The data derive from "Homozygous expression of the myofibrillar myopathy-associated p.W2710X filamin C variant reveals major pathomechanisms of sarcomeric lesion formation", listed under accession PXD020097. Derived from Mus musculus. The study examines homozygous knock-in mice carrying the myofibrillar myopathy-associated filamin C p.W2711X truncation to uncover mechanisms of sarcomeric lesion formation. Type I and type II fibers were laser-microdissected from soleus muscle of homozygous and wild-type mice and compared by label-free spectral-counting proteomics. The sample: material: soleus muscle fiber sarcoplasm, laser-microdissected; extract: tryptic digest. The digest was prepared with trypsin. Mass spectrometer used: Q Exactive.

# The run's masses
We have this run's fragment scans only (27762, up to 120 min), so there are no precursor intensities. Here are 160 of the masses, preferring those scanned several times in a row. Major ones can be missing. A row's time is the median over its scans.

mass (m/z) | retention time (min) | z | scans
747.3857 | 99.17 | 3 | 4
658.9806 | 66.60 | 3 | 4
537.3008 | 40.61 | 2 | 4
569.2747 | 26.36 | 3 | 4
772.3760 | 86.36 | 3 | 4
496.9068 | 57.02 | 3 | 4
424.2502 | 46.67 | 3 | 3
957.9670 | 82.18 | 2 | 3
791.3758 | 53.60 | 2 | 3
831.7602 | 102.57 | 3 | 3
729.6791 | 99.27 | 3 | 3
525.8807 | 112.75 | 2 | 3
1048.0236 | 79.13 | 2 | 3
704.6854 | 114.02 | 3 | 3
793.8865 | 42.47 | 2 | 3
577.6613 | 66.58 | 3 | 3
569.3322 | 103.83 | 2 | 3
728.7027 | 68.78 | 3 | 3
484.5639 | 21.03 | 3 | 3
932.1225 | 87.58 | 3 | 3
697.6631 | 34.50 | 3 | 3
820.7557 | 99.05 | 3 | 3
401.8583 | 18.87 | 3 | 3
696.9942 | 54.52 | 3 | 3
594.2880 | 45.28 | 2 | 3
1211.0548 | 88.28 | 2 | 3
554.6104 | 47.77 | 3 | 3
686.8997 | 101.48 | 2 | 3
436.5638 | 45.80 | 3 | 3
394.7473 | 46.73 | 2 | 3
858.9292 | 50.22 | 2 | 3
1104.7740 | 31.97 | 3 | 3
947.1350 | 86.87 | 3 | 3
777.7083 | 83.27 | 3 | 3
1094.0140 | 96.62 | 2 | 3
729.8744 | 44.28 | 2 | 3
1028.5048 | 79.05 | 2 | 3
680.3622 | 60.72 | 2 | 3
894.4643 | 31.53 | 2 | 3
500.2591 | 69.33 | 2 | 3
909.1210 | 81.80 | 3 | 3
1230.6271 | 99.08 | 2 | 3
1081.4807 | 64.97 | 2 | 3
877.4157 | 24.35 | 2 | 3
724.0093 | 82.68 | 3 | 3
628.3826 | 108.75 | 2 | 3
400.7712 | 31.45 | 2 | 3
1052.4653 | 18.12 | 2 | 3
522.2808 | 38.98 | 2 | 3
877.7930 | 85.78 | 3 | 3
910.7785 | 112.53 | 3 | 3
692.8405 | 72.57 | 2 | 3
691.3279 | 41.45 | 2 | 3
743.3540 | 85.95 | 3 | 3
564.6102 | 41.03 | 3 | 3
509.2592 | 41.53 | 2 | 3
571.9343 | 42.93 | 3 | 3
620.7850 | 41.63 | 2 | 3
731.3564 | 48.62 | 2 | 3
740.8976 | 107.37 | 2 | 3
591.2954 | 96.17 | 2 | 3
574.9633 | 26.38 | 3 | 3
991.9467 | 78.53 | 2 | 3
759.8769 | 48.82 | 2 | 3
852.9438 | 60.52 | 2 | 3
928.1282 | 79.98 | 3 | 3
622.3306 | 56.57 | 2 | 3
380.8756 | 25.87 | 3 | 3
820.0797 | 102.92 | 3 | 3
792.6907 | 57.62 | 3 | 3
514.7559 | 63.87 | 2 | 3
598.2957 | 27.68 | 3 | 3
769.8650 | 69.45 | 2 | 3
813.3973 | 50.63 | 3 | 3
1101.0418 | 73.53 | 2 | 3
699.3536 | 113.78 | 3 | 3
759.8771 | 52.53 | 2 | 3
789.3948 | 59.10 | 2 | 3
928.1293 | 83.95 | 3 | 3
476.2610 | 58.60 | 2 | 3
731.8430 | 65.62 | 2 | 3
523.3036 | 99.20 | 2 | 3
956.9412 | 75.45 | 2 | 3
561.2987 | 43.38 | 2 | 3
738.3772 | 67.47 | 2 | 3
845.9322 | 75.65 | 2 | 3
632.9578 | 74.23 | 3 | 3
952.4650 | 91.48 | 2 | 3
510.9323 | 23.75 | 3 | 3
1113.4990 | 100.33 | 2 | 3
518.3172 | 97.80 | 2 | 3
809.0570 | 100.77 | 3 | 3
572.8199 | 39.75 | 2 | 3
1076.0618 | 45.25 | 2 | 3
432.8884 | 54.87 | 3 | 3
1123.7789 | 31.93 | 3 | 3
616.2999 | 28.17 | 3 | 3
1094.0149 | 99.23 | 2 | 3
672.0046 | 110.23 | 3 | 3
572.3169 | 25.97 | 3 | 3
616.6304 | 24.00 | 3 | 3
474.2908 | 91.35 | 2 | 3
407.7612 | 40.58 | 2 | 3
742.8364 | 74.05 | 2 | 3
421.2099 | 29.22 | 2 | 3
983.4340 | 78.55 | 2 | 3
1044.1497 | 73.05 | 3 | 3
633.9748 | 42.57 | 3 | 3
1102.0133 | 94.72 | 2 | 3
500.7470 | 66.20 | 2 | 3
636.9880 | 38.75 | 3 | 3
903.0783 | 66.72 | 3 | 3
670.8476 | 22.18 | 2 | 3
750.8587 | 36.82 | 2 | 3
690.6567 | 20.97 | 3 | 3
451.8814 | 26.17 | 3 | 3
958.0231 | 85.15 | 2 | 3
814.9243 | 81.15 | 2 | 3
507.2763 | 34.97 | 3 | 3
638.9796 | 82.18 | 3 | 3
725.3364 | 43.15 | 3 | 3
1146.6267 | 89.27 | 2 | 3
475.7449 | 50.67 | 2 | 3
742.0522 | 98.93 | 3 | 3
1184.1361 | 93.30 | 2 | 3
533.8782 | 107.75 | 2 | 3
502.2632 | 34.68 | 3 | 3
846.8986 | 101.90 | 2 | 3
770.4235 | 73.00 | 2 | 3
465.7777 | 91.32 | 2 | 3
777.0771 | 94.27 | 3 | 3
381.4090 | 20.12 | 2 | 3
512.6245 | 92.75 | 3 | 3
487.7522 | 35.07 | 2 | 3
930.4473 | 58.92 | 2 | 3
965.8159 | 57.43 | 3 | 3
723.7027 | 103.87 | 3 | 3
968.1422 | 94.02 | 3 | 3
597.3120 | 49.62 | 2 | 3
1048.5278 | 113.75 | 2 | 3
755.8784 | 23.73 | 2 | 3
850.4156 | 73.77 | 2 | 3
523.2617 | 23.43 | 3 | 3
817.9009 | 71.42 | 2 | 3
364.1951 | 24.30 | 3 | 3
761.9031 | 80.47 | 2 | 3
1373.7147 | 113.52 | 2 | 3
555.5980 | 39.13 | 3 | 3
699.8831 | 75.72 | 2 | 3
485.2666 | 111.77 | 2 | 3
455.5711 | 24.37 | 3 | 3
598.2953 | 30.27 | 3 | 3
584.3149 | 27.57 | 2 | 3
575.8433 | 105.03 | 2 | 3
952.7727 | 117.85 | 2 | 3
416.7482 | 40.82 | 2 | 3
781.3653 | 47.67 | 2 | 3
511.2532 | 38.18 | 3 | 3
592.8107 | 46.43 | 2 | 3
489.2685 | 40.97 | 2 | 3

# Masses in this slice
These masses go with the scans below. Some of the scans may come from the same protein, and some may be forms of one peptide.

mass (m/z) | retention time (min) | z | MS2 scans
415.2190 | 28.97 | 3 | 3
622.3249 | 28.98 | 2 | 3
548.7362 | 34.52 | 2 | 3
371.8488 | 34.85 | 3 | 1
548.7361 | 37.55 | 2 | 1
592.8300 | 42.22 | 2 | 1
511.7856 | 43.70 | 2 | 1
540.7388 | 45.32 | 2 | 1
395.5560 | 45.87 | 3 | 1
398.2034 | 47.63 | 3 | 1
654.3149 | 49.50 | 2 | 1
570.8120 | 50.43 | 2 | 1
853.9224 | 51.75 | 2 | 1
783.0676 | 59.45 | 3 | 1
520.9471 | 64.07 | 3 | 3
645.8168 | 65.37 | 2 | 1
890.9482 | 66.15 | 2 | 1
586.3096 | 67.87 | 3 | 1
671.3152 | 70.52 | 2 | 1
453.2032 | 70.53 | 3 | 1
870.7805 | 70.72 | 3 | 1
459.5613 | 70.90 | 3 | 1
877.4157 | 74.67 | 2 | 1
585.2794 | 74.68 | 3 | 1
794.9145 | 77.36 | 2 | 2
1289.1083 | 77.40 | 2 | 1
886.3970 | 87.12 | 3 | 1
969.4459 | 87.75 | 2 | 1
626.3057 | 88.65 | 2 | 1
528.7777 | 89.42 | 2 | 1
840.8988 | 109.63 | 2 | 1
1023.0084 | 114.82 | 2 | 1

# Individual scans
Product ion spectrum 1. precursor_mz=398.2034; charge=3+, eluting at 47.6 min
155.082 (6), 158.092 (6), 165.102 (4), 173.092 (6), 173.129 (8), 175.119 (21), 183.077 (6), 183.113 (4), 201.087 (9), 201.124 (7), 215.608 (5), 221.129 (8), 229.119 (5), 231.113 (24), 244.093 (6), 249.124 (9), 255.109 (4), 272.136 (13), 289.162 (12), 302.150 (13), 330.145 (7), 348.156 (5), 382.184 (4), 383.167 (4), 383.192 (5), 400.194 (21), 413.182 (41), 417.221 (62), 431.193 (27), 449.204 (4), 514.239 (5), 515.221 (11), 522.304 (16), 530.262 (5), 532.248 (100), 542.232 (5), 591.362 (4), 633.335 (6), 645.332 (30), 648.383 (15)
Best hit: EAFTVIDQNR 99%
Peak labels:
155.082 6 ?
158.092 6 y1-NH3+
165.102 4 ?
173.092 6 a2+
173.129 8 int TV-CO
175.119 21 y1+
183.077 6 b2-H2O+
183.113 4 int TV-H2O
201.087 9 b2+
201.124 7 int TV
215.608 5 ?
221.129 8 int FT-CO
229.119 5 int ID
231.113 24 int FT-H2O
244.093 6 int DQ
249.124 9 int FT
255.109 4 ?
272.136 13 y2-NH3+
289.162 12 y2+
302.150 13 ?
330.145 7 b3-H2O+
348.156 5 b3+
382.184 4 ?
383.167 4 ?
383.192 5 ?
400.194 21 y3-NH3+
413.182 41 ?
417.221 62 y3+
431.193 27 b4-H2O+
449.204 4 b4+
514.239 5 y4-H2O+
515.221 11 y4-NH3+
522.304 16 ?
530.262 5 b5-H2O+
532.248 100 y4+
542.232 5 ?
591.362 4 ?
633.335 6 ?
645.332 30 y5+
648.383 15 ?

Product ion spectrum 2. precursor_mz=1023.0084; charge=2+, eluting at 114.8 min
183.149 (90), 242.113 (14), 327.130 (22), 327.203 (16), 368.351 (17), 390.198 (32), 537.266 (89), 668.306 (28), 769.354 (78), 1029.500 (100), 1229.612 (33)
Best hit: EASGPINFTVFLTMFGE(+57.02)K 35%
Peak labels:
183.149 90 ?
242.113 14 int SGP
327.130 22 b4-H2O+
327.203 16 ?
368.351 17 ?
390.198 32 y3+
537.266 89 y4+
668.306 28 y5+
769.354 78 y6+
1029.500 100 y8+
1229.612 33 y10+

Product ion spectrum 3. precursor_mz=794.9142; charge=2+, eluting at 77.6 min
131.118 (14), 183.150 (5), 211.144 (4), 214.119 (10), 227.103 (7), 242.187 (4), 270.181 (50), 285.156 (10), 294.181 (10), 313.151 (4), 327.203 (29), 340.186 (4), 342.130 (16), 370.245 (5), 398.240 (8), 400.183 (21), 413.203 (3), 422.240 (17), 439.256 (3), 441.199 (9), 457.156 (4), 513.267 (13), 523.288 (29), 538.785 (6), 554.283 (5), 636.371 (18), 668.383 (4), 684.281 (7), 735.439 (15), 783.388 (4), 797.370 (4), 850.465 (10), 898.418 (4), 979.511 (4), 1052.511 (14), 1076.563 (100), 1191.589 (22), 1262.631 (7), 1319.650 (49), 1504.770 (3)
Best hit: LK(+27.99)GADPEDVITGAFK 90%
Peak labels:
131.118 14 ?
183.150 5 ?
211.144 4 ?
214.119 10 int K(+27.99)G
227.103 7 int PE
242.187 4 a2+
270.181 50 b2+
285.156 10 int K(+27.99)GA
294.181 10 y2+
313.151 4 ?
327.203 29 b3+
340.186 4 ?
342.130 16 int DPE
370.245 5 a4+
398.240 8 b4+
400.183 21 int K(+27.99)GAD
413.203 3 ?
422.240 17 y4+
439.256 3 ?
441.199 9 int PEDV
457.156 4 int DPED
513.267 13 b5+
523.288 29 y5+
538.785 6 y10++
554.283 5 int PEDVI
636.371 18 y6+
668.383 4 ?
684.281 7 ?
735.439 15 y7+
783.388 4 ?
797.370 4 ?
850.465 10 y8+
898.418 4 ?
979.511 4 y9+
1052.511 14 ?
1076.563 100 y10+
1191.589 22 y11+
1262.631 7 y12+
1319.650 49 y13+
1504.770 3 ?

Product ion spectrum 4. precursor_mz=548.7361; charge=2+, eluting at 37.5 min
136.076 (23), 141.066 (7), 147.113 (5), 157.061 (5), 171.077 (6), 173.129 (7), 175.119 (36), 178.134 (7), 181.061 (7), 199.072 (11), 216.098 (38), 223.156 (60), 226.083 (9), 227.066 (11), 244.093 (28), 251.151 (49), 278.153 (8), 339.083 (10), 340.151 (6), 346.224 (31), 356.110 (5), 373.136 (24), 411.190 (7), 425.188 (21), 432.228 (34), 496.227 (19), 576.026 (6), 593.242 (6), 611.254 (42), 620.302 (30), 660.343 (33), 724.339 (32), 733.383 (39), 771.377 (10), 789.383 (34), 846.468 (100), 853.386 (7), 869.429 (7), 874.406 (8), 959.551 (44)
Best hit: NEELDAM(+15.99)MK 90%; else NEELDAMM(+15.99)K 10%
The site of the modification is ambiguous.
Peak labels (best match):
136.076 23 ?
141.066 7 ?
147.113 5 y1+
157.061 5 ?
171.077 6 ?
173.129 7 ?
175.119 36 ?
178.134 7 ?
181.061 7 ?
199.072 11 ?
216.098 38 a2+
223.156 60 ?
226.083 9 b2-H2O+
227.066 11 b2-NH3+
244.093 28 b2+
251.151 49 ?
278.153 8 y2+
339.083 10 ?
340.151 6 ?
346.224 31 ?
356.110 5 b3-NH3+
373.136 24 b3+
411.190 7 ?
425.188 21 y3+
432.228 34 y4-CH4SO+
496.227 19 y4+
576.026 6 ?
593.242 6 y5-H2O+
611.254 42 y5+
620.302 30 ?
660.343 33 y6-CH4SO+
724.339 32 y6+
733.383 39 ?
771.377 10 ?
789.383 34 y7-CH4SO+
846.468 100 ?
853.386 7 y7+
869.429 7 ?
874.406 8 ?
959.551 44 ?
Another precursor seems to contribute: HLIIGVSSDR (2+, m/z 548.81): y1+ 175.119, b2+ 251.151, y6+ 620.302, y7+ 733.383, y8+ 846.468, y9+ 959.551

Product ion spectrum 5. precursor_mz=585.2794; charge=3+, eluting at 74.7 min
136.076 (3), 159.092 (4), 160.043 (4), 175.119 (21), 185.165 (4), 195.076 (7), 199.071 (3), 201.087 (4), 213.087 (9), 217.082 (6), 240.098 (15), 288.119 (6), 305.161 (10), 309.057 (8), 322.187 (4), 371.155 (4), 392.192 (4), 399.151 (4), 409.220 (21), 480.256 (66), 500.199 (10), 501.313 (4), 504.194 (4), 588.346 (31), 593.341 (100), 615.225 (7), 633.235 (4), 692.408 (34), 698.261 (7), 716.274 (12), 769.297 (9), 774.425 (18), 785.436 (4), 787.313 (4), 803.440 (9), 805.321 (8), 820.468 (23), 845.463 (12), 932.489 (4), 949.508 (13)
Best hit: ETADTDTAEQVIASFR 99%
Peak labels:
136.076 3 ?
159.092 4 ?
160.043 4 ?
175.119 21 y1+
185.165 4 ?
195.076 7 ?
199.071 3 int DT-H2O
201.087 4 int AE
213.087 9 b2-H2O+
217.082 6 int DT
240.098 15 ?
288.119 6 int TAD
305.161 10 y2-NH3+
309.057 8 ?
322.187 4 y2+
371.155 4 ?
392.192 4 y3-NH3+
399.151 4 b4-H2O+
409.220 21 y3+
480.256 66 y4+
500.199 10 b5-H2O+
501.313 4 ?
504.194 4 ?
588.346 31 ?
593.341 100 y5+
615.225 7 b6-H2O+
633.235 4 b6+
692.408 34 y6+
698.261 7 ?
716.274 12 b7-H2O+
769.297 9 ?
774.425 18 ?
785.436 4 ?
787.313 4 b8-H2O+
803.440 9 y7-NH3+
805.321 8 b8+
820.468 23 y7+
845.463 12 ?
932.489 4 y8-NH3+
949.508 13 y8+

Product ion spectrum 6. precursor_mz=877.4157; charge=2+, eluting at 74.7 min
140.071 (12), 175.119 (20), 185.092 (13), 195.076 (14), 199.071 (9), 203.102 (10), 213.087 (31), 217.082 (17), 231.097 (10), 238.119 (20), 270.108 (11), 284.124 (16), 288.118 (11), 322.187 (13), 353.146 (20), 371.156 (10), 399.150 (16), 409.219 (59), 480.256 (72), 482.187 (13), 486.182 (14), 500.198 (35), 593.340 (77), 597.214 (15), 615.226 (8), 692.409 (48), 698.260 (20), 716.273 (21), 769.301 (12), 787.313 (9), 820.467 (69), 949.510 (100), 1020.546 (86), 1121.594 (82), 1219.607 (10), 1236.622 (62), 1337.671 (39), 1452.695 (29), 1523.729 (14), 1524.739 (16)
The same neutral mass as scan 5, in a different charge state and at about the same time. Recurring here: that scan's y1+, y2+, y3+, y4+, y5+, y6+, y7+ and y8+.
Best hit: ETADTDTAEQVIASFR 99%
Peak labels:
140.071 12 ?
175.119 20 y1+
185.092 13 ?
195.076 14 ?
199.071 9 int DT-H2O
203.102 10 a2+
213.087 31 b2-H2O+
217.082 17 int DT
231.097 10 b2+
238.119 20 ?
270.108 11 int TAD-H2O
284.124 16 b3-H2O+
288.118 11 int TAD
322.187 13 y2+
353.146 20 ?
371.156 10 ?
399.150 16 b4-H2O+
409.219 59 y3+
480.256 72 y4+
482.187 13 ?
486.182 14 ?
500.198 35 b5-H2O+
593.340 77 y5+
597.214 15 ?
615.226 8 b6-H2O+
692.409 48 y6+
698.260 20 ?
716.273 21 b7-H2O+
769.301 12 ?
787.313 9 b8-H2O+
820.467 69 y7+
949.510 100 y8+
1020.546 86 y9+
1121.594 82 y10+
1219.607 10 ?
1236.622 62 y11+
1337.671 39 y12+
1452.695 29 y13+
1523.729 14 y14+
1524.739 16 y14+ M+1

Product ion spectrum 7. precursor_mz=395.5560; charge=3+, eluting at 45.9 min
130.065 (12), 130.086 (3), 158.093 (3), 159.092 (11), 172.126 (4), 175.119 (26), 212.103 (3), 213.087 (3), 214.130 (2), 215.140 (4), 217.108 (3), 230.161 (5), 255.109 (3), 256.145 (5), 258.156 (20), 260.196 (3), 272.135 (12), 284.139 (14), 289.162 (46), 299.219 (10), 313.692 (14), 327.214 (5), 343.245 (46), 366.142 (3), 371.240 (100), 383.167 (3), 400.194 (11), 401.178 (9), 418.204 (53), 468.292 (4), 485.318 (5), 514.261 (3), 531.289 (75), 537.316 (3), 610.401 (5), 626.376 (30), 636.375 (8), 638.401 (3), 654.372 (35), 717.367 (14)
Best hit: RTIPWLENR 99%
Peak labels:
130.065 12 ?
130.086 3 ?
158.093 3 y1-NH3+
159.092 11 imm. W
172.126 4 ?
175.119 26 y1+
212.103 3 ?
213.087 3 ?
214.130 2 ?
215.140 4 int TI
217.108 3 ?
230.161 5 a2+
255.109 3 ?
256.145 5 int PW-CO
258.156 20 b2+
260.196 3 ?
272.135 12 y2-NH3+
284.139 14 int PW
289.162 46 y2+
299.219 10 ?
313.692 14 ?
327.214 5 ?
343.245 46 a3+
366.142 3 ?
371.240 100 b3+
383.167 3 ?
400.194 11 y3-H2O+
401.178 9 y3-NH3+
418.204 53 y3+
468.292 4 b4+
485.318 5 ?
514.261 3 y4-NH3+
531.289 75 y4+
537.316 3 ?
610.401 5 ?
626.376 30 a5+
636.375 8 ?
638.401 3 ?
654.372 35 b5+
717.367 14 y5+

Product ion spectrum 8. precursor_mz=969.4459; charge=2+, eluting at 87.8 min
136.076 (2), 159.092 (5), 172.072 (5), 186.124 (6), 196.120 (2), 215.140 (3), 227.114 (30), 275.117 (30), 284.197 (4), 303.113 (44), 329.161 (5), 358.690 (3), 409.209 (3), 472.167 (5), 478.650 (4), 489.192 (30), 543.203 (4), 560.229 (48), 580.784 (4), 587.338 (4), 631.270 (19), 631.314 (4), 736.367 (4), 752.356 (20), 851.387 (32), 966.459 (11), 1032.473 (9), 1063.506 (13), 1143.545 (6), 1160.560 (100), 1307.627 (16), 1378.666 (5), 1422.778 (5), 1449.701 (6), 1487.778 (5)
Best hit: (+57.02)-NMWAAFPPDVGGNVDYK 90%
Peak labels:
136.076 2 imm. Y
159.092 5 imm. W
172.072 5 b1+
186.124 6 ?
196.120 2 ?
215.140 3 ?
227.114 30 ?
275.117 30 a2+
284.197 4 ?
303.113 44 b2+
329.161 5 int WAA
358.690 3 ?
409.209 3 int PPDV
472.167 5 b3-NH3+
478.650 4 ?
489.192 30 b3+
543.203 4 b4-NH3+
560.229 48 b4+
580.784 4 y11++
587.338 4 ?
631.270 19 b5+
631.314 4 ?
736.367 4 ?
752.356 20 y7+
851.387 32 ?
966.459 11 y9+
1032.473 9 ?
1063.506 13 y10+
1143.545 6 ?
1160.560 100 y11+
1307.627 16 y12+
1378.666 5 y13+
1422.778 5 ?
1449.701 6 y14+
1487.778 5 ?

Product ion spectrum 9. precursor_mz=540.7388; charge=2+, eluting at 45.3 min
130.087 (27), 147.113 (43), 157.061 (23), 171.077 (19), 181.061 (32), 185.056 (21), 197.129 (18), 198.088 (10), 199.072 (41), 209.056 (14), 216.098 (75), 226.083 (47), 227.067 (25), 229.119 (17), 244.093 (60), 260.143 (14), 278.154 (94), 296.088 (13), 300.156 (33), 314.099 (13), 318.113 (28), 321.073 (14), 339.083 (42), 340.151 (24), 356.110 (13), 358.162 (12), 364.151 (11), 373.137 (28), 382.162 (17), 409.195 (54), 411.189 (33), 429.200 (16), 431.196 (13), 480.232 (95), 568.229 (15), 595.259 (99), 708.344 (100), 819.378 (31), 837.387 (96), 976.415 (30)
Against scan 4, the neutral mass is about 15.99 Da lighter. Recurring here: that scan's b2+, b3+, y1+ and y2+. Shifted by that mass: scan 4's y3+ to 409.195, y4+ to 480.232, y5+ to 595.259, y6+ to 708.344, y7+ to 837.387.
Best hit: NEELDAMMK 99%
Peak labels:
130.087 27 y1-NH3+
147.113 43 y1+
157.061 23 ?
171.077 19 ?
181.061 32 ?
185.056 21 ?
197.129 18 ?
198.088 10 ?
199.072 41 ?
209.056 14 ?
216.098 75 a2+
226.083 47 b2-H2O+
227.067 25 b2-NH3+
229.119 17 int LD
244.093 60 b2+
260.143 14 y2-H2O+
278.154 94 y2+
296.088 13 ?
300.156 33 int LDA
314.099 13 ?
318.113 28 int DAM
321.073 14 ?
339.083 42 ?
340.151 24 int ELD-H2O
356.110 13 b3-NH3+
358.162 12 int ELD
364.151 11 ?
373.137 28 b3+
382.162 17 ?
409.195 54 y3+
411.189 33 ?
429.200 16 int ELDA
431.196 13 int LDAM
480.232 95 y4+
568.229 15 ?
595.259 99 y5+
708.344 100 y6+
819.378 31 y7-H2O+
837.387 96 y7+
976.415 30 ?

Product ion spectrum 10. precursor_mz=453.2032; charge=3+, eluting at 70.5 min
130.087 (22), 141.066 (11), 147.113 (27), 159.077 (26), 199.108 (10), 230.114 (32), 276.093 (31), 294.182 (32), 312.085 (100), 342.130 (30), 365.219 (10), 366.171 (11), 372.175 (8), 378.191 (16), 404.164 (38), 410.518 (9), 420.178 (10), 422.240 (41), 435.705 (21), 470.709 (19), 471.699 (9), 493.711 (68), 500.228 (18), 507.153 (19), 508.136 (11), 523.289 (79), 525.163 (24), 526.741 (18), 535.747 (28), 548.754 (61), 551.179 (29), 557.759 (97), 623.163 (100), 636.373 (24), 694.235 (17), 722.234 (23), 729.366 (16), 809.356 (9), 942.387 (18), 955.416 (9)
Compared with scan 3, the neutral mass is about 231.23 Da lighter. The peaks in common include that scan's y2+, y4+, y5+ and y6+.
Best hit: GADPEDVITGAFK plus a calcium ion in place of two protons (+37.947 Da), site not determined 90%
Peak labels:
130.087 22 y1-NH3+
141.066 11 int TG-H2O
147.113 27 y1+
159.077 26 int TG
199.108 10 ?
230.114 32 int TGA
276.093 31 ?
294.182 32 y2+
312.085 100 ?
342.130 30 ?
365.219 10 y3+
366.171 11 ?
372.175 8 y10+++
378.191 16 ?
404.164 38 ?
410.518 9 y11+++
420.178 10 ?
422.240 41 y4+
435.705 21 ?
470.709 19 ?
471.699 9 ?
493.711 68 ?
500.228 18 y9-H2O++
507.153 19 ?
508.136 11 b5+
523.289 79 y5+
525.163 24 ?
526.741 18 ?
535.747 28 ?
548.754 61 y10-H2O++
551.179 29 ?
557.759 97 y10++
623.163 100 b6+
636.373 24 y6+
694.235 17 a7+
722.234 23 b7+
729.366 16 ?
809.356 9 ?
942.387 18 ?
955.416 9 ?

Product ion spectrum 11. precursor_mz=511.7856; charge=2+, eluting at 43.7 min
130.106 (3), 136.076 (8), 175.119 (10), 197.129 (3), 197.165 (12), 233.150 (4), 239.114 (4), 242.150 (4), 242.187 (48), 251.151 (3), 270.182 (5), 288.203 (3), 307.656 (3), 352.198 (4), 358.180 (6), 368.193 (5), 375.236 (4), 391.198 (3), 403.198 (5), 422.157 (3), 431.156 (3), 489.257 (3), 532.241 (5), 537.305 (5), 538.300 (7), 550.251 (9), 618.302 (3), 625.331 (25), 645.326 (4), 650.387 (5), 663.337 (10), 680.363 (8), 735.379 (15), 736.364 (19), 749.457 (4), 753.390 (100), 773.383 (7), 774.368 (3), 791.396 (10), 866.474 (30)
Best hit: (+57.02)-VIQSYSIR 85%
Peak labels:
130.106 3 ?
136.076 8 imm. Y
175.119 10 y1+
197.129 3 ?
197.165 12 ?
233.150 4 ?
239.114 4 ?
242.150 4 int IQ
242.187 48 a2+
251.151 3 ?
270.182 5 b2+
288.203 3 y2+
307.656 3 ?
352.198 4 ?
358.180 6 ?
368.193 5 y6-H2O++
375.236 4 y3+
391.198 3 ?
403.198 5 ?
422.157 3 ?
431.156 3 ?
489.257 3 ?
532.241 5 ?
537.305 5 ?
538.300 7 y4+
550.251 9 ?
618.302 3 ?
625.331 25 y5+
645.326 4 ?
650.387 5 ?
663.337 10 ?
680.363 8 ?
735.379 15 ?
736.364 19 y6-NH3+
749.457 4 ?
753.390 100 y6+
773.383 7 ?
774.368 3 ?
791.396 10 ?
866.474 30 y7+

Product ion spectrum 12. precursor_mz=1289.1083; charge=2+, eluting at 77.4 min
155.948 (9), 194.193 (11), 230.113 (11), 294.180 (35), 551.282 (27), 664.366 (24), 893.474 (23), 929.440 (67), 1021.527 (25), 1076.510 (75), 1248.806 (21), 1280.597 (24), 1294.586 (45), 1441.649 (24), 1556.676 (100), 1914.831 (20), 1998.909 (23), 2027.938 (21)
Best hit: RAGAEGSSNVFSMFDQTQIQEFK 90%
Peak labels:
155.948 9 ?
194.193 11 ?
230.113 11 int QT
294.180 35 y2+
551.282 27 y4+
664.366 24 y5+
893.474 23 y7+
929.440 67 b10+
1021.527 25 y8+
1076.510 75 b11+
1248.806 21 ?
1280.597 24 precursor-NH3++
1294.586 45 b13+
1441.649 24 b14+
1556.676 100 b15+
1914.831 20 ?
1998.909 23 ?
2027.938 21 ?

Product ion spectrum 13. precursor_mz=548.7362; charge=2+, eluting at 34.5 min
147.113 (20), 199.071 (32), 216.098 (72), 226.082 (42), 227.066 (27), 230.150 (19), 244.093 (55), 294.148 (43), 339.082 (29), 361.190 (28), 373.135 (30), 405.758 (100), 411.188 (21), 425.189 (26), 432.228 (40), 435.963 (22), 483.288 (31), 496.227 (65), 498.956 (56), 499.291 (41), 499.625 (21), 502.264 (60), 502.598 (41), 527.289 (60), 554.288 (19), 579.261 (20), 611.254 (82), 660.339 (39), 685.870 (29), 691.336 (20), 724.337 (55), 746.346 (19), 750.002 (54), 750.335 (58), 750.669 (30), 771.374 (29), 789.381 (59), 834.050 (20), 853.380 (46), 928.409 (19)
Same precursor as scan 4, but 3 min earlier. A modification may sit on another residue here, which would move the fragments between the two sites. Recurring here: that scan's b2+, b3+, y1+, y3+, y4+, y5+, y6+ and y7+.
Best hit: NEELDAMM(+15.99)K 95%; else NEELDAM(+15.99)MK 5%
The site of the modification is ambiguous.
Peak labels (best match):
147.113 20 y1+
199.071 32 ?
216.098 72 a2+
226.082 42 b2-H2O+
227.066 27 b2-NH3+
230.150 19 y2-CH4SO+
244.093 55 b2+
294.148 43 y2+
339.082 29 ?
361.190 28 y3-CH4SO+
373.135 30 b3+
405.758 100 ?
411.188 21 ?
425.189 26 y3+
432.228 40 y4-CH4SO+
435.963 22 ?
483.288 31 ?
496.227 65 y4+
498.956 56 ?
499.291 41 ?
499.625 21 ?
502.264 60 ?
502.598 41 ?
527.289 60 ?
554.288 19 ?
579.261 20 ?
611.254 82 y5+
660.339 39 y6-CH4SO+
685.870 29 ?
691.336 20 ?
724.337 55 y6+
746.346 19 ?
750.002 54 ?
750.335 58 ?
750.669 30 ?
771.374 29 ?
789.381 59 y7-CH4SO+
834.050 20 ?
853.380 46 y7+
928.409 19 ?

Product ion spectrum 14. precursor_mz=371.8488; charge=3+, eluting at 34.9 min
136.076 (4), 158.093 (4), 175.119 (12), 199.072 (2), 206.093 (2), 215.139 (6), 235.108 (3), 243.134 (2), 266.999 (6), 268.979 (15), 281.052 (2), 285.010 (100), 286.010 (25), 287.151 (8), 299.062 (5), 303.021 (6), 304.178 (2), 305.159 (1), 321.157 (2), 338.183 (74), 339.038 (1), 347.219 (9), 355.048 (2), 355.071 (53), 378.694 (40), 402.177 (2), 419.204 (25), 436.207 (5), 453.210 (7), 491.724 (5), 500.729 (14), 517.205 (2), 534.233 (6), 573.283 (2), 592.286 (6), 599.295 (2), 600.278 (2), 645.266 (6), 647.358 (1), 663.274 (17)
Best hit: LEDFRDYR 99%
Peak labels:
136.076 4 imm. Y
158.093 4 y1-NH3+
175.119 12 y1+
199.072 2 ?
206.093 2 ?
215.139 6 a2+
235.108 3 ?
243.134 2 b2+
266.999 6 ?
268.979 15 ?
281.052 2 ?
285.010 100 ?
286.010 25 ?
287.151 8 ?
299.062 5 ?
303.021 6 ?
304.178 2 ?
305.159 1 y4++
321.157 2 y2-NH3+
338.183 74 y2+
339.038 1 ?
347.219 9 ?
355.048 2 ?
355.071 53 ?
378.694 40 y5++
402.177 2 ?
419.204 25 int DFR
436.207 5 y6++
453.210 7 y3+
491.724 5 y7-H2O++
500.729 14 y7++
517.205 2 ?
534.233 6 int DFRD
573.283 2 ?
592.286 6 y4-NH3+
599.295 2 ?
600.278 2 ?
645.266 6 ?
647.358 1 ?
663.274 17 ?

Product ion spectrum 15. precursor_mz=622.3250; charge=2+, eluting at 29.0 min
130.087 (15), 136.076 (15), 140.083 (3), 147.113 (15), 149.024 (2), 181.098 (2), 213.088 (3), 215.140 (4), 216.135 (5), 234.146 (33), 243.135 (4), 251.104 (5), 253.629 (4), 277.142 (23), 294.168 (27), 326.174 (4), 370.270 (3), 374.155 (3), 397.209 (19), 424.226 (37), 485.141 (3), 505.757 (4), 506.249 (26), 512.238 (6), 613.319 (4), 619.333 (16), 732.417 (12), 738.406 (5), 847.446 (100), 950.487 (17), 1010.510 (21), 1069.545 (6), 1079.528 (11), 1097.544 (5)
Best hit: HRPDLIDYSK 99%
Peak labels:
130.087 15 y1-NH3+
136.076 15 imm. Y
140.083 3 ?
147.113 15 y1+
149.024 2 ?
181.098 2 ?
213.088 3 int PD
215.140 4 ?
216.135 5 y2-H2O+
234.146 33 y2+
243.135 4 ?
251.104 5 int YS
253.629 4 ?
277.142 23 b2-NH3+
294.168 27 b2+
326.174 4 int PDL
370.270 3 ?
374.155 3 ?
397.209 19 y3+
424.226 37 b7++
485.141 3 ?
505.757 4 b8++
506.249 26 b4+
512.238 6 y4+
613.319 4 precursor-H2O++
619.333 16 b5+
732.417 12 b6+
738.406 5 y6+
847.446 100 b7+
950.487 17 y8+
1010.510 21 b8+
1069.545 6 a9+
1079.528 11 b9-H2O+
1097.544 5 b9+

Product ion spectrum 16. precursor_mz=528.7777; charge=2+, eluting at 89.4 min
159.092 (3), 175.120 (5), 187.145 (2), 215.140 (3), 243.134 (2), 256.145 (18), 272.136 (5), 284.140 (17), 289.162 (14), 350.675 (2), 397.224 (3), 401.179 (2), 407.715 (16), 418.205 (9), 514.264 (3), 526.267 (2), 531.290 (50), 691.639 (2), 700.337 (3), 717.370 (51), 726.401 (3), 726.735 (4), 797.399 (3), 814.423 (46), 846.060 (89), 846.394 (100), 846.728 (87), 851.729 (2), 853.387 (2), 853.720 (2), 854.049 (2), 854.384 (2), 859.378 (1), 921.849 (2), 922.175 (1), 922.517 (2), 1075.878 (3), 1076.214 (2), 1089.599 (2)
Against scan 7, this peptide measures about 128.11 Da lighter. Shared peaks include scan 7's y1+, y2+, y3+, y4+ and y5+. Shifted by that mass: scan 7's b3+ to 243.134 (b2+ here), b5+ to 526.267 (b4+ here).
Best hit: (+27.99)-TIPWLENR 85%
Peak labels:
159.092 3 imm. W
175.120 5 y1+
187.145 2 ?
215.140 3 a2+
243.134 2 b2+
256.145 18 ?
272.136 5 y2-NH3+
284.140 17 ?
289.162 14 y2+
350.675 2 y5-NH3++
397.224 3 int IPW
401.179 2 y3-NH3+
407.715 16 y6++
418.205 9 y3+
514.264 3 y4-NH3+
526.267 2 b4+
531.290 50 y4+
691.639 2 ?
700.337 3 y5-NH3+
717.370 51 y5+
726.401 3 ?
726.735 4 ?
797.399 3 y6-NH3+
814.423 46 y6+
846.060 89 ?
846.394 100 ?
846.728 87 ?
851.729 2 ?
853.387 2 ?
853.720 2 ?
854.049 2 ?
854.384 2 ?
859.378 1 ?
921.849 2 ?
922.175 1 ?
922.517 2 ?
1075.878 3 ?
1076.214 2 ?
1089.599 2 ?

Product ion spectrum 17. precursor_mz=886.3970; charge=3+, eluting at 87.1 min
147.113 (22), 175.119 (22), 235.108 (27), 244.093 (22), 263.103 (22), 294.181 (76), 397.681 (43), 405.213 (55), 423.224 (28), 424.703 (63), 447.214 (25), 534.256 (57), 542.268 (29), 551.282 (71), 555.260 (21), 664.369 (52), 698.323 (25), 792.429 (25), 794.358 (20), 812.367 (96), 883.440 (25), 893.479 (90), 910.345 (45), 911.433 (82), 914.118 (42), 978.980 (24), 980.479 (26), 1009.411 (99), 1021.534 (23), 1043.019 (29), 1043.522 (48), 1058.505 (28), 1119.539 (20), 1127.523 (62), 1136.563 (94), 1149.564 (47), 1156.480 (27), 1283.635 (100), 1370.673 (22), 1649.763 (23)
Relative to scan 12, the neutral mass is about 79.97 Da heavier. Shared peaks include that scan's y2+, y4+, y5+, y7+ and y8+. Moved by the same mass: scan 12's b10+ to 1009.411, b11+ to 1156.480.
Best hit: RAGAEGS(+79.97)SNVFSMFDQTQIQEFK 75%; else RAGAEGSS(+79.97)NVFSMFDQTQIQEFK 20%
The site of the modification is ambiguous.
Peak labels (best match):
147.113 22 y1+
175.119 22 ?
235.108 27 int FS
244.093 22 int DQ
263.103 22 int FD
294.181 76 y2+
397.681 43 ?
405.213 55 y3-H2O+
423.224 28 y3+
424.703 63 ?
447.214 25 ?
534.256 57 y4-NH3+
542.268 29 b6+
551.282 71 y4+
555.260 21 ?
664.369 52 y5+
698.323 25 b8-H3PO4+
792.429 25 y6+
794.358 20 ?
812.367 96 b9-H3PO4+
883.440 25 ?
893.479 90 y7+
910.345 45 b9+
911.433 82 b10-H3PO4+
914.118 42 ?
978.980 24 ?
980.479 26 ?
1009.411 99 b10+
1021.534 23 y8+
1043.019 29 ?
1043.522 48 ?
1058.505 28 b11-H3PO4+
1119.539 20 y9-NH3+
1127.523 62 ?
1136.563 94 y9+
1149.564 47 ?
1156.480 27 b11+
1283.635 100 y10+
1370.673 22 ?
1649.763 23 ?

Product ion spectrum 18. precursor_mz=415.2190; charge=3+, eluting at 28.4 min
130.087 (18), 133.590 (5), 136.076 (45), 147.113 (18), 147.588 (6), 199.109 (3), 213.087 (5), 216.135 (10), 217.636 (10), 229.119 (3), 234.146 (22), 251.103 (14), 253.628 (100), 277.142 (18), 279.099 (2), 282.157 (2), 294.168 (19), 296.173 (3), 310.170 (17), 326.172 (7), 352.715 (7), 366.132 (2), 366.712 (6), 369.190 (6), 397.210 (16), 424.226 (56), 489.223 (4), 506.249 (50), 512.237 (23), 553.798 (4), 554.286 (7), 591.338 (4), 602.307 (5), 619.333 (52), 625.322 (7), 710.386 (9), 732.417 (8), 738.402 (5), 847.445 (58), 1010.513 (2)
The same neutral mass as scan 15, in a different charge state. Recurring here: scan 15's b7+, b7++, b8+, y1+, y2+, y3+, y4+ and y6+.
Best hit: HRPDLIDYSK 99%
Peak labels:
130.087 18 y1-NH3+
133.590 5 ?
136.076 45 imm. Y
147.113 18 y1+
147.588 6 b2++
199.109 3 y3++
213.087 5 int PD
216.135 10 y2-H2O+
217.636 10 ?
229.119 3 int DL
234.146 22 y2+
251.103 14 int YS
253.628 100 b4++
277.142 18 b2-NH3+
279.099 2 int DY
282.157 2 ?
294.168 19 b2+
296.173 3 ?
310.170 17 b5++
326.172 7 int PDL
352.715 7 ?
366.132 2 int DYS
366.712 6 b6++
369.190 6 int RPD
397.210 16 y3+
424.226 56 b7++
489.223 4 b4-NH3+
506.249 50 b4+
512.237 23 y4+
553.798 4 y9++
554.286 7 int PDLID
591.338 4 a5+
602.307 5 b5-NH3+
619.333 52 b5+
625.322 7 y5+
710.386 9 ?
732.417 8 b6+
738.402 5 y6+
847.445 58 b7+
1010.513 2 b8+

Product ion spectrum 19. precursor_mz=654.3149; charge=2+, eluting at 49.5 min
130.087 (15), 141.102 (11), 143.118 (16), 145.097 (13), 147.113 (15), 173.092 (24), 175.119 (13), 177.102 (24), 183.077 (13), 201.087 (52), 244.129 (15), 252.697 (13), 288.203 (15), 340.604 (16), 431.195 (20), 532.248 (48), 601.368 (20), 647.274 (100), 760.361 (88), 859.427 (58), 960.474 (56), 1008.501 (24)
Relative to scan 1, this peptide measures about 115.03 Da heavier. Shared peaks include that scan's b2+. Shifted by that mass: that scan's y3+ to 532.248 (y4+ here), y4+ to 647.274 (y5+ here), y5+ to 760.361 (y6+ here).
Best hit: EAFTVIDQNRD 99%
Peak labels:
130.087 15 ?
141.102 11 ?
143.118 16 ?
145.097 13 ?
147.113 15 ?
173.092 24 a2+
175.119 13 ?
177.102 24 ?
183.077 13 b2-H2O+
201.087 52 b2+
244.129 15 ?
252.697 13 ?
288.203 15 ?
340.604 16 ?
431.195 20 b4-H2O+
532.248 48 y4+
601.368 20 ?
647.274 100 y5+
760.361 88 y6+
859.427 58 y7+
960.474 56 y8+
1008.501 24 ?

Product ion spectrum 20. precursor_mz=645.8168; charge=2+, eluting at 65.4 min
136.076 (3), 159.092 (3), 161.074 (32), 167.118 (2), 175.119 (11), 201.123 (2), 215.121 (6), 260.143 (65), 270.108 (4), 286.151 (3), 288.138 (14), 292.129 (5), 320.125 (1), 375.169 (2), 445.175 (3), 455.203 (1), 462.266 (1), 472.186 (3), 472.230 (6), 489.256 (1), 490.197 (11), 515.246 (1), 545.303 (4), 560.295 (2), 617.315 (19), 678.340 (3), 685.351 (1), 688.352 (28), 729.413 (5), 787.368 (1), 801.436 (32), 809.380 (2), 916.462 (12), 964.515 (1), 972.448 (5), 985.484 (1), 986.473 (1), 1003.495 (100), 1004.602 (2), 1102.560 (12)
Best hit: (+57.02)-MVSDIAGAWQR 80%; else M(+57.02)VSDIAGAWQR 10%
The site of the modification is ambiguous.
Peak labels (best match):
136.076 3 ?
159.092 3 imm. W
161.074 32 a1+
167.118 2 ?
175.119 11 y1+
201.123 2 ?
215.121 6 ?
260.143 65 a2+
270.108 4 ?
286.151 3 y2-NH3+
288.138 14 b2+
292.129 5 ?
320.125 1 ?
375.169 2 b3+
445.175 3 ?
455.203 1 ?
462.266 1 ?
472.186 3 b4-H2O+
472.230 6 y3-NH3+
489.256 1 y3+
490.197 11 b4+
515.246 1 ?
545.303 4 ?
560.295 2 y4+
617.315 19 y5+
678.340 3 ?
685.351 1 ?
688.352 28 y6+
729.413 5 ?
787.368 1 ?
801.436 32 y7+
809.380 2 ?
916.462 12 y8+
964.515 1 ?
972.448 5 ?
985.484 1 y9-H2O+
986.473 1 y9-NH3+
1003.495 100 y9+
1004.602 2 ?
1102.560 12 y10+

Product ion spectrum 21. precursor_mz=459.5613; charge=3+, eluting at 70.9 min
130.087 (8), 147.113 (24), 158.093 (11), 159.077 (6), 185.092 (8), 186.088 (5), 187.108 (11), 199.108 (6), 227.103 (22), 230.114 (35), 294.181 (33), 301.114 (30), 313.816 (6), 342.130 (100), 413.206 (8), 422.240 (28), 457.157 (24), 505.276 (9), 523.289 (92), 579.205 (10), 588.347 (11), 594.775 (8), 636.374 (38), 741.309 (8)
Relative to scan 10, the neutral mass is about 19.07 Da heavier. Recurring here: that scan's y1+, y2+, y4+, y5+ and y6+. Shifted by that mass: that scan's b7+ to 741.309.
Best hit: (+57.02)-GADPEDVITGAFK 70%
Peak labels:
130.087 8 y1-NH3+
147.113 24 y1+
158.093 11 a2+
159.077 6 int TG
185.092 8 ?
186.088 5 b2+
187.108 11 ?
199.108 6 int PE-CO
227.103 22 int PE
230.114 35 int TGA
294.181 33 y2+
301.114 30 b3+
313.816 6 ?
342.130 100 int DPE
413.206 8 ?
422.240 28 y4+
457.157 24 int DPED
505.276 9 y5-H2O+
523.289 92 y5+
579.205 10 ?
588.347 11 ?
594.775 8 ?
636.374 38 y6+
741.309 8 b7+

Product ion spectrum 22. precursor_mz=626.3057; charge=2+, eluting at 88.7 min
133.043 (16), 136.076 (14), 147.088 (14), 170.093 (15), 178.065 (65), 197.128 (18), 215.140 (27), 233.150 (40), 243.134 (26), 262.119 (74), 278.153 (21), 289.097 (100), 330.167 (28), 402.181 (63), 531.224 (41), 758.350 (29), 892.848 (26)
Best hit: C(+57.02)QLEINFNTL 99%
Peak labels:
133.043 16 a1+
136.076 14 ?
147.088 14 ?
170.093 15 ?
178.065 65 ?
197.128 18 ?
215.140 27 y2-H2O+
233.150 40 y2+
243.134 26 int LE
262.119 74 int NF
278.153 21 ?
289.097 100 b2+
330.167 28 y3-NH3+
402.181 63 b3+
531.224 41 b4+
758.350 29 b6+
892.848 26 ?

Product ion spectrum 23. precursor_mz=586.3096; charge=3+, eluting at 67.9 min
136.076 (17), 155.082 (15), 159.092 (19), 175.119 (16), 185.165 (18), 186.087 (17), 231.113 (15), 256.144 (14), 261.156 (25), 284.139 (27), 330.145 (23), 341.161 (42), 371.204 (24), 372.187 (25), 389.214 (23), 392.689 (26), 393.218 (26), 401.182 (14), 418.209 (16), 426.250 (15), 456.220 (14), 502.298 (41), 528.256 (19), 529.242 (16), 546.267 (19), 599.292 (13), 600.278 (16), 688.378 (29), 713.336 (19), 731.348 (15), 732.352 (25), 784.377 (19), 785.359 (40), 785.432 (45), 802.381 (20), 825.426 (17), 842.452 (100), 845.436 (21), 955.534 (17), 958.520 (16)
Best hit: QFAAQANAIGPWIQNK 99%
Peak labels:
136.076 17 ?
155.082 15 int GP
159.092 19 imm. W
175.119 16 ?
185.165 18 ?
186.087 17 int AN
231.113 15 ?
256.144 14 int PW-CO
261.156 25 y2+
284.139 27 int PW
330.145 23 b3-NH3+
341.161 42 int GPW
371.204 24 y3-H2O+
372.187 25 y3-NH3+
389.214 23 y3+
392.689 26 ?
393.218 26 y6++
401.182 14 b4-NH3+
418.209 16 b4+
426.250 15 ?
456.220 14 ?
502.298 41 y4+
528.256 19 b5-H2O+
529.242 16 b5-NH3+
546.267 19 b5+
599.292 13 b6-H2O+
600.278 16 b6-NH3+
688.378 29 y5+
713.336 19 b7-H2O+
731.348 15 b7+
732.352 25 ?
784.377 19 b8-H2O+
785.359 40 b8-NH3+
785.432 45 y6+
802.381 20 b8+
825.426 17 y7-NH3+
842.452 100 y7+
845.436 21 ?
955.534 17 y8+
958.520 16 ?

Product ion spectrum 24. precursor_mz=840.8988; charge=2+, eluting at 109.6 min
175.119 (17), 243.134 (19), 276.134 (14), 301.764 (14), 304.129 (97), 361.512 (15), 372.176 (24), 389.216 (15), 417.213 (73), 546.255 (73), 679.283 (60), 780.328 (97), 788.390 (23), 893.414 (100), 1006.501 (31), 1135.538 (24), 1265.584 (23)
Best hit: (+27.99)-QFLEELLTTQC(+57.02)DR 90%
Peak labels:
175.119 17 y1+
243.134 19 int LE
276.134 14 a2+
301.764 14 ?
304.129 97 b2+
361.512 15 ?
372.176 24 int LEE
389.216 15 a3+
417.213 73 b3+
546.255 73 b4+
679.283 60 y5+
780.328 97 y6+
788.390 23 b6+
893.414 100 y7+
1006.501 31 y8+
1135.538 24 y9+
1265.584 23 ?

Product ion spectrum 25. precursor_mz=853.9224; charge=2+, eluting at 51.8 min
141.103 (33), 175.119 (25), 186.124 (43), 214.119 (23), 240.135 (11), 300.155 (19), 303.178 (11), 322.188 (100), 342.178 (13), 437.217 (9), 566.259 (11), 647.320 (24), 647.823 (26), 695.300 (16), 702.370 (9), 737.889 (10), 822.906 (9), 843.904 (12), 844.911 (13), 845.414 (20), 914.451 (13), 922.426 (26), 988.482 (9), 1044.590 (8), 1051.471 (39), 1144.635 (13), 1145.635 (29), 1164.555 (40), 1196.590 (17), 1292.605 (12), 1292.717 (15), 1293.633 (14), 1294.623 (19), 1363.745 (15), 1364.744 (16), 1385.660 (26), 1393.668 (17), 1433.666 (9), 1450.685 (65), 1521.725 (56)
Best hit: (+57.02)-KAGTQIENIEEDFR 85%
Peak labels:
141.103 33 ?
175.119 25 y1+
186.124 43 b1+
214.119 23 ?
240.135 11 b2-NH3+
300.155 19 ?
303.178 11 ?
322.188 100 y2+
342.178 13 ?
437.217 9 y3+
566.259 11 y4+
647.320 24 ?
647.823 26 ?
695.300 16 y5+
702.370 9 ?
737.889 10 ?
822.906 9 ?
843.904 12 ?
844.911 13 precursor-H2O++
845.414 20 precursor-NH3++
914.451 13 ?
922.426 26 y7+
988.482 9 ?
1044.590 8 ?
1051.471 39 y8+
1144.635 13 ?
1145.635 29 ?
1164.555 40 y9+
1196.590 17 ?
1292.605 12 y10+
1292.717 15 ?
1293.633 14 ?
1294.623 19 ?
1363.745 15 ?
1364.744 16 ?
1385.660 26 b12+
1393.668 17 y11+
1433.666 9 y12-NH3+
1450.685 65 y12+
1521.725 56 y13+

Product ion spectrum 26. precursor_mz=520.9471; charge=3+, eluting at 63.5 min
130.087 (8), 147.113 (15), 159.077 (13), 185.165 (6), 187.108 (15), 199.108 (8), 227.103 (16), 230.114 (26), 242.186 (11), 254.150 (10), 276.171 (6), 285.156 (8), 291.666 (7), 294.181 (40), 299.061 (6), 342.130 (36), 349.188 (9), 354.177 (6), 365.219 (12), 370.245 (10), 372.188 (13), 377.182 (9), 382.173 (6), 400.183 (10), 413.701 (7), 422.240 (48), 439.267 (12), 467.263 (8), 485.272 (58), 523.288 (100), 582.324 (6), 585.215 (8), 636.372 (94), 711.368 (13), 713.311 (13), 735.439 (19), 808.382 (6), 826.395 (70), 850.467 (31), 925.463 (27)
Compared with scan 3, this peptide measures about 27.99 Da lighter. The peaks in common include that scan's y2+, y4+, y5+, y6+, y7+ and y8+. Shifted by that mass: scan 3's b2+ to 242.186, b4+ to 370.245, b5+ to 485.272.
Best hit: LKGADPEDVITGAFK 99%
Peak labels:
130.087 8 y1-NH3+
147.113 15 y1+
159.077 13 int TG
185.165 6 ?
187.108 15 ?
199.108 8 int PE-CO
227.103 16 int PE
230.114 26 int TGA
242.186 11 b2+
254.150 10 ?
276.171 6 y2-H2O+
285.156 8 ?
291.666 7 b6++
294.181 40 y2+
299.061 6 ?
342.130 36 int DPE
349.188 9 ?
354.177 6 ?
365.219 12 y3+
370.245 10 b4+
372.188 13 int KGAD
377.182 9 int TGAF
382.173 6 ?
400.183 10 ?
413.701 7 b8++
422.240 48 y4+
439.267 12 ?
467.263 8 b5-H2O+
485.272 58 b5+
523.288 100 y5+
582.324 6 b6+
585.215 8 ?
636.372 94 y6+
711.368 13 b7+
713.311 13 ?
735.439 19 y7+
808.382 6 b8-H2O+
826.395 70 b8+
850.467 31 y8+
925.463 27 b9+

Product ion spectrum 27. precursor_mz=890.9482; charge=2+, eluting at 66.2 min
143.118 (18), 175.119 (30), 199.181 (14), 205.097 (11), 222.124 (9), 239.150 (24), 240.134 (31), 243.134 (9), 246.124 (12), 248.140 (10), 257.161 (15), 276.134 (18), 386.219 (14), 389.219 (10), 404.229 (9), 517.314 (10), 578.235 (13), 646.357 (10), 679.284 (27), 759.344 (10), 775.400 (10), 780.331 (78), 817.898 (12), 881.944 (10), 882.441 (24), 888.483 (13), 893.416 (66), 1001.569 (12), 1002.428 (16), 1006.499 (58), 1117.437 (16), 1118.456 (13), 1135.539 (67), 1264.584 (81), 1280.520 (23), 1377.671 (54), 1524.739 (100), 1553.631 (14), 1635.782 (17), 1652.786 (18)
Compared with scan 24, this peptide measures about 100.10 Da heavier. Shared peaks include that scan's y1+, y5+, y6+, y7+, y8+ and y9+. Moved by the same mass: scan 24's b2+ to 404.229 (b3+ here), b3+ to 517.314 (b4+ here), b4+ to 646.357 (b5+ here), b6+ to 888.483 (b7+ here).
Best hit: KQFLEELLTTQC(+57.02)DR 99%
Peak labels:
143.118 18 ?
175.119 30 y1+
199.181 14 ?
205.097 11 ?
222.124 9 ?
239.150 24 b2-H2O+
240.134 31 b2-NH3+
243.134 9 int LE
246.124 12 ?
248.140 10 int QF-CO
257.161 15 b2+
276.134 18 int QF
386.219 14 b3-H2O+
389.219 10 int QFL
404.229 9 b3+
517.314 10 b4+
578.235 13 y4+
646.357 10 b5+
679.284 27 y5+
759.344 10 ?
775.400 10 b6+
780.331 78 y6+
817.898 12 y13-H2O++
881.944 10 precursor-H2O++
882.441 24 precursor-NH3++
888.483 13 b7+
893.416 66 y7+
1001.569 12 b8+
1002.428 16 ?
1006.499 58 y8+
1117.437 16 ?
1118.456 13 ?
1135.539 67 y9+
1264.584 81 y10+
1280.520 23 ?
1377.671 54 y11+
1524.739 100 y12+
1553.631 14 ?
1635.782 17 y13-NH3+
1652.786 18 y13+
Another precursor seems to contribute: LISWYDNEYGYSNR (2+, m/z 890.40): y6+ 759.344, y8+ 1002.428, y10+ 1280.520, y12+ 1553.631

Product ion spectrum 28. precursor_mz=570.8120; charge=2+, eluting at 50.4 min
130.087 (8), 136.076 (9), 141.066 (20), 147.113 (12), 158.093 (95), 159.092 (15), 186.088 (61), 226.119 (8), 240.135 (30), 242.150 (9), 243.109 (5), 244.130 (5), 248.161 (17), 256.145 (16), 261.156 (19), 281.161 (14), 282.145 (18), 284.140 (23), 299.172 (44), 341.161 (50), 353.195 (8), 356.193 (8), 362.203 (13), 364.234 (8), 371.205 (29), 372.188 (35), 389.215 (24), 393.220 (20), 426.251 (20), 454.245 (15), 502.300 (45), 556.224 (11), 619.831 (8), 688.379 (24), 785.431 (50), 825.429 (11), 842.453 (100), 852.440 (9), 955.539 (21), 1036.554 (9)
Compared with scan 23, this peptide measures about 616.30 Da lighter. The peaks in common include scan 23's y2+, y3+, y4+, y5+, y6+, y6++, y7+ and y8+. Moved by the same mass: scan 23's b8+ to 186.088 (b2+ here).
Best hit: NAIGPWIQNK 99%
Peak labels:
130.087 8 y1-NH3+
136.076 9 ?
141.066 20 ?
147.113 12 y1+
158.093 95 a2+
159.092 15 imm. W
186.088 61 b2+
226.119 8 ?
240.135 30 ?
242.150 9 int IQ
243.109 5 int QN
244.130 5 y2-NH3+
248.161 17 ?
256.145 16 int PW-CO
261.156 19 y2+
281.161 14 b3-H2O+
282.145 18 b3-NH3+
284.140 23 int PW
299.172 44 b3+
341.161 50 int GPW
353.195 8 ?
356.193 8 b4+
362.203 13 ?
364.234 8 ?
371.205 29 y3-H2O+
372.188 35 y3-NH3+
389.215 24 y3+
393.220 20 y6++
426.251 20 ?
454.245 15 int IGPW
502.300 45 y4+
556.224 11 ?
619.831 8 ?
688.379 24 y5+
785.431 50 y6+
825.429 11 y7-NH3+
842.453 100 y7+
852.440 9 ?
955.539 21 y8+
1036.554 9 ?

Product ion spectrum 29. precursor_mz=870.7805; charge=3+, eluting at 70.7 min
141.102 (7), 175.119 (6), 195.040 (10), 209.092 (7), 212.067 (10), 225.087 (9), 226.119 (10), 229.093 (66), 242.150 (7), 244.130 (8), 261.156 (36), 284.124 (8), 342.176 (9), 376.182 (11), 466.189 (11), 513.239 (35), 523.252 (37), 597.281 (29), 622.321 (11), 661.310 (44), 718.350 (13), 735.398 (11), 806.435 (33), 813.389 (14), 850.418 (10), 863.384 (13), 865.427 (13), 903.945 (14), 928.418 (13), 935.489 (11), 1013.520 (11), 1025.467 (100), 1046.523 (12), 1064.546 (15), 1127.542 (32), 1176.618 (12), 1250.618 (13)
Best hit: NNIDKLEGDH(+57.02)QLIQEALVFDNK 55%; else NNIDKLE(+57.02)GDHQLIQEALVFDNK 10%; else NNIDKLEGD(+57.02)HQLIQEALVFDNK 5%
The site of the modification is ambiguous.
Peak labels (best match):
141.102 7 ?
175.119 6 ?
195.040 10 ?
209.092 7 ?
212.067 10 b2-NH3+
225.087 9 ?
226.119 10 ?
229.093 66 b2+
242.150 7 int QL
244.130 8 y2-NH3+
261.156 36 y2+
284.124 8 ?
342.176 9 b3+
376.182 11 y3+
466.189 11 ?
513.239 35 ?
523.252 37 y4+
597.281 29 b10++
622.321 11 y5+
661.310 44 b11++
718.350 13 ?
735.398 11 y6+
806.435 33 y7+
813.389 14 ?
850.418 10 ?
863.384 13 ?
865.427 13 ?
903.945 14 ?
928.418 13 ?
935.489 11 y8+
1013.520 11 y17++
1025.467 100 ?
1046.523 12 y9-NH3+
1064.546 15 ?
1127.542 32 ?
1176.618 12 y10+
1250.618 13 ?

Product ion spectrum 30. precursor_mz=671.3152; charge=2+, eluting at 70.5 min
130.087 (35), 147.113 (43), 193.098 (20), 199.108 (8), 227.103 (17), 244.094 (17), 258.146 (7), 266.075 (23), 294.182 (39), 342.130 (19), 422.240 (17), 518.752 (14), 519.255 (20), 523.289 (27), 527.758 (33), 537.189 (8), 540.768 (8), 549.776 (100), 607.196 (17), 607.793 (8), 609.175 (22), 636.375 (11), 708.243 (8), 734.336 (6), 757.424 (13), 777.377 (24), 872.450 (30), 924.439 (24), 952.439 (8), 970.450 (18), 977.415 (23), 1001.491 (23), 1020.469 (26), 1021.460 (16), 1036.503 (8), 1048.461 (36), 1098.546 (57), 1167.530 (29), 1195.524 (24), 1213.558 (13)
Compared with scan 10, this peptide measures about 15.97 Da lighter. Recurring here: scan 10's y1+, y2+, y4+, y5+ and y6+. Shifted by that mass, divided by the ion's charge: scan 10's b6+ to 607.196, y10++ to 549.776.
Best hit: GADPEDVITGAFK with a sodium ion in place of a proton (+21.982 Da) (unlocalised) 90%
Peak labels:
130.087 35 y1-NH3+
147.113 43 y1+
193.098 20 ?
199.108 8 int PE-CO
227.103 17 int PE
244.094 17 b3+
258.146 7 ?
266.075 23 ?
294.182 39 y2+
342.130 19 int DPE
422.240 17 y4+
518.752 14 ?
519.255 20 ?
523.289 27 y5+
527.758 33 ?
537.189 8 ?
540.768 8 y10-H2O++
549.776 100 y10++
607.196 17 b6+
607.793 8 ?
609.175 22 ?
636.375 11 y6+
708.243 8 ?
734.336 6 ?
757.424 13 ?
777.377 24 ?
872.450 30 y8+
924.439 24 ?
952.439 8 ?
970.450 18 ?
977.415 23 b10+
1001.491 23 y9+
1020.469 26 ?
1021.460 16 ?
1036.503 8 ?
1048.461 36 b11+
1098.546 57 y10+
1167.530 29 a12+
1195.524 24 b12+
1213.558 13 ?

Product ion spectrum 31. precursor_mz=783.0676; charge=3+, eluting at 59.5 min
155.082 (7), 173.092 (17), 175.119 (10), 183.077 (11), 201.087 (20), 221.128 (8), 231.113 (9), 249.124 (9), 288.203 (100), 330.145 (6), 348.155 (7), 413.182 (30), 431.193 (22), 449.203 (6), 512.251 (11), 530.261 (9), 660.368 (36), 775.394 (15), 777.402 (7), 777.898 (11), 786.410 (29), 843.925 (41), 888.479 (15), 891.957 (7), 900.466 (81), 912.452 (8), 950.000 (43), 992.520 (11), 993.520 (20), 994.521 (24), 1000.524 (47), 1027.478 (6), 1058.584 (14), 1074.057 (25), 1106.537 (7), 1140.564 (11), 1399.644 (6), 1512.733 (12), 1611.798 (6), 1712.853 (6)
Against scan 1, the neutral mass is about 1154.59 Da heavier. Shared peaks include scan 1's b2+, b3+, b4+ and y1+.
Best hit: EAFTVIDQNRDGIIDKEDLR 99%
Peak labels:
155.082 7 ?
173.092 17 a2+
175.119 10 y1+
183.077 11 b2-H2O+
201.087 20 b2+
221.128 8 int FT-CO
231.113 9 int FT-H2O
249.124 9 int FT
288.203 100 y2+
330.145 6 b3-H2O+
348.155 7 b3+
413.182 30 ?
431.193 22 b4-H2O+
449.203 6 b4+
512.251 11 ?
530.261 9 b5-H2O+
660.368 36 y5+
775.394 15 y6+
777.402 7 ?
777.898 11 b14-H2O++
786.410 29 y13++
843.925 41 y14++
888.479 15 y7+
891.957 7 y15-NH3++
900.466 81 y15++
912.452 8 ?
950.000 43 y16++
992.520 11 ?
993.520 20 ?
994.521 24 ?
1000.524 47 y17++
1027.478 6 ?
1058.584 14 y9+
1074.057 25 y18++
1106.537 7 ?
1140.564 11 ?
1399.644 6 ?
1512.733 12 ?
1611.798 6 ?
1712.853 6 ?

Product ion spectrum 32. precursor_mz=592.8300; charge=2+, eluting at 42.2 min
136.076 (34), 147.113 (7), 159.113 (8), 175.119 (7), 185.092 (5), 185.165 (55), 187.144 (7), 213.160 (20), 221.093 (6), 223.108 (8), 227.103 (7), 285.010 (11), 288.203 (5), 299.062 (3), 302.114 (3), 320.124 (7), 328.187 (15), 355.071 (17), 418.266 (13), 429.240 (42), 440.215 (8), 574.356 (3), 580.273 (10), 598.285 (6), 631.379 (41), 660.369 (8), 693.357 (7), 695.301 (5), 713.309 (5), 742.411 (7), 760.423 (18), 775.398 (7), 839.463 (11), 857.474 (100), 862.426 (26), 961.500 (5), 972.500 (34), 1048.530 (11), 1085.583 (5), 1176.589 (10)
Best hit: VLDPEGK(+27.99)GTIK 90%
Peak labels:
136.076 34 ?
147.113 7 y1+
159.113 8 ?
175.119 7 ?
185.092 5 ?
185.165 55 a2+
187.144 7 ?
213.160 20 b2+
221.093 6 ?
223.108 8 ?
227.103 7 int PE
285.010 11 ?
288.203 5 ?
299.062 3 ?
302.114 3 ?
320.124 7 ?
328.187 15 b3+
355.071 17 ?
418.266 13 y4+
429.240 42 y8++
440.215 8 int PEGK(+27.99)
574.356 3 y5+
580.273 10 ?
598.285 6 int PEGK(+27.99)GT
631.379 41 y6+
660.369 8 ?
693.357 7 ?
695.301 5 ?
713.309 5 ?
742.411 7 y7-H2O+
760.423 18 y7+
775.398 7 ?
839.463 11 y8-H2O+
857.474 100 y8+
862.426 26 ?
961.500 5 ?
972.500 34 y9+
1048.530 11 ?
1085.583 5 y10+
1176.589 10 ?

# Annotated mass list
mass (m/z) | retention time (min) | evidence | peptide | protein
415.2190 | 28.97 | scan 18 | HRPDLIDYSK | Actn2
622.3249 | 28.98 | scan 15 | HRPDLIDYSK | Actn2
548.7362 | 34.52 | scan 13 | NEELDAMM(+15.99)K (site uncertain) | Myl11
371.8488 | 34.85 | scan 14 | LEDFRDYR | Actn2 (or a close relative)
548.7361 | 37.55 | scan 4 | NEELDAM(+15.99)MK (site uncertain) | Myl11
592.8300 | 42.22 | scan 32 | VLDPEGK(+27.99)GTIK | Myl11
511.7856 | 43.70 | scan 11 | (+57.02)-VIQSYSIR | Actn2
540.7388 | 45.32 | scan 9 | NEELDAMMK | Myl11
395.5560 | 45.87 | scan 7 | RTIPWLENR | Actn2 (or a close relative)
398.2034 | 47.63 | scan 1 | EAFTVIDQNR | Myl11
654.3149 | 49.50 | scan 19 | EAFTVIDQNRD | Myl11
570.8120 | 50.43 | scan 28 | NAIGPWIQNK | Actn2
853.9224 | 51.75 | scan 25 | (+57.02)-KAGTQIENIEEDFR | Actn2 (or a close relative)
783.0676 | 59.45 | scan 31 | EAFTVIDQNRDGIIDKEDLR | Myl11
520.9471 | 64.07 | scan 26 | LKGADPEDVITGAFK | Myl11
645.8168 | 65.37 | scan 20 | (+57.02)-MVSDIAGAWQR (site uncertain) | Actn2
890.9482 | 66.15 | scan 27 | KQFLEELLTTQC(+57.02)DR | Myl11
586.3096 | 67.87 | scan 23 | QFAAQANAIGPWIQNK | Actn2
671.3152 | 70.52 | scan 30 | GADPEDVITGAFK + a sodium ion in place of a proton (+21.982 Da) (site open) | Myl11
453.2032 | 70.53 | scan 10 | GADPEDVITGAFK plus a calcium ion in place of two protons (+37.947 Da), site not determined | Myl11
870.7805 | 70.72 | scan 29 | NNIDKLEGDH(+57.02)QLIQEALVFDNK (uncertain) | Actn2, if the peptide is right
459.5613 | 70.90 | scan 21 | (+57.02)-GADPEDVITGAFK (uncertain) | Myl11, if the peptide is right
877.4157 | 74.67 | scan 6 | ETADTDTAEQVIASFR | Actn2
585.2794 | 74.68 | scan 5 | ETADTDTAEQVIASFR | Actn2
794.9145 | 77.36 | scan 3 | LK(+27.99)GADPEDVITGAFK | Myl11
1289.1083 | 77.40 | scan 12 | RAGAEGSSNVFSMFDQTQIQEFK | Myl11
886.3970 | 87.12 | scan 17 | RAGAEGS(+79.97)SNVFSMFDQTQIQEFK (site uncertain) | Myl11
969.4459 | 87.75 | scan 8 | (+57.02)-NMWAAFPPDVGGNVDYK | Myl11
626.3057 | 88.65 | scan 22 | C(+57.02)QLEINFNTL | Actn2 (or a close relative)
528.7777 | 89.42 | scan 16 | (+27.99)-TIPWLENR | Actn2 (or a close relative)
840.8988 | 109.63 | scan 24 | (+27.99)-QFLEELLTTQC(+57.02)DR | Myl11
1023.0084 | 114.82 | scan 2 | EASGPINFTVFLTMFGE(+57.02)K (only a guess) | Myl11, if the peptide is right

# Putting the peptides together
- Scans 1, 3, 4, 8, 9, 10, 12, 13, 17, 19, 24, 26, 27, 30, 31 and 32: 11 peptides of Myosin regulatory light chain 11 (Myl11, P97457). These scans cover residues 9-51, 64-72, 91-130 and 138-154 of its 169 residues. Scans 2 and 21 may belong here too.
- Scans 5, 6, 7, 11, 14, 15, 16, 18, 20, 22, 23, 25 and 28: 11 peptides of Alpha-actinin-2 (Actn2, Q9JI91). These scans cover residues 54-67, 193-202, 299-307, 320-327, 339-348, 367-377, 585-592, 641-656 and 821-836 of its 894 residues. 5 of the peptides could also come from a close relative. Scan 29 may belong here too.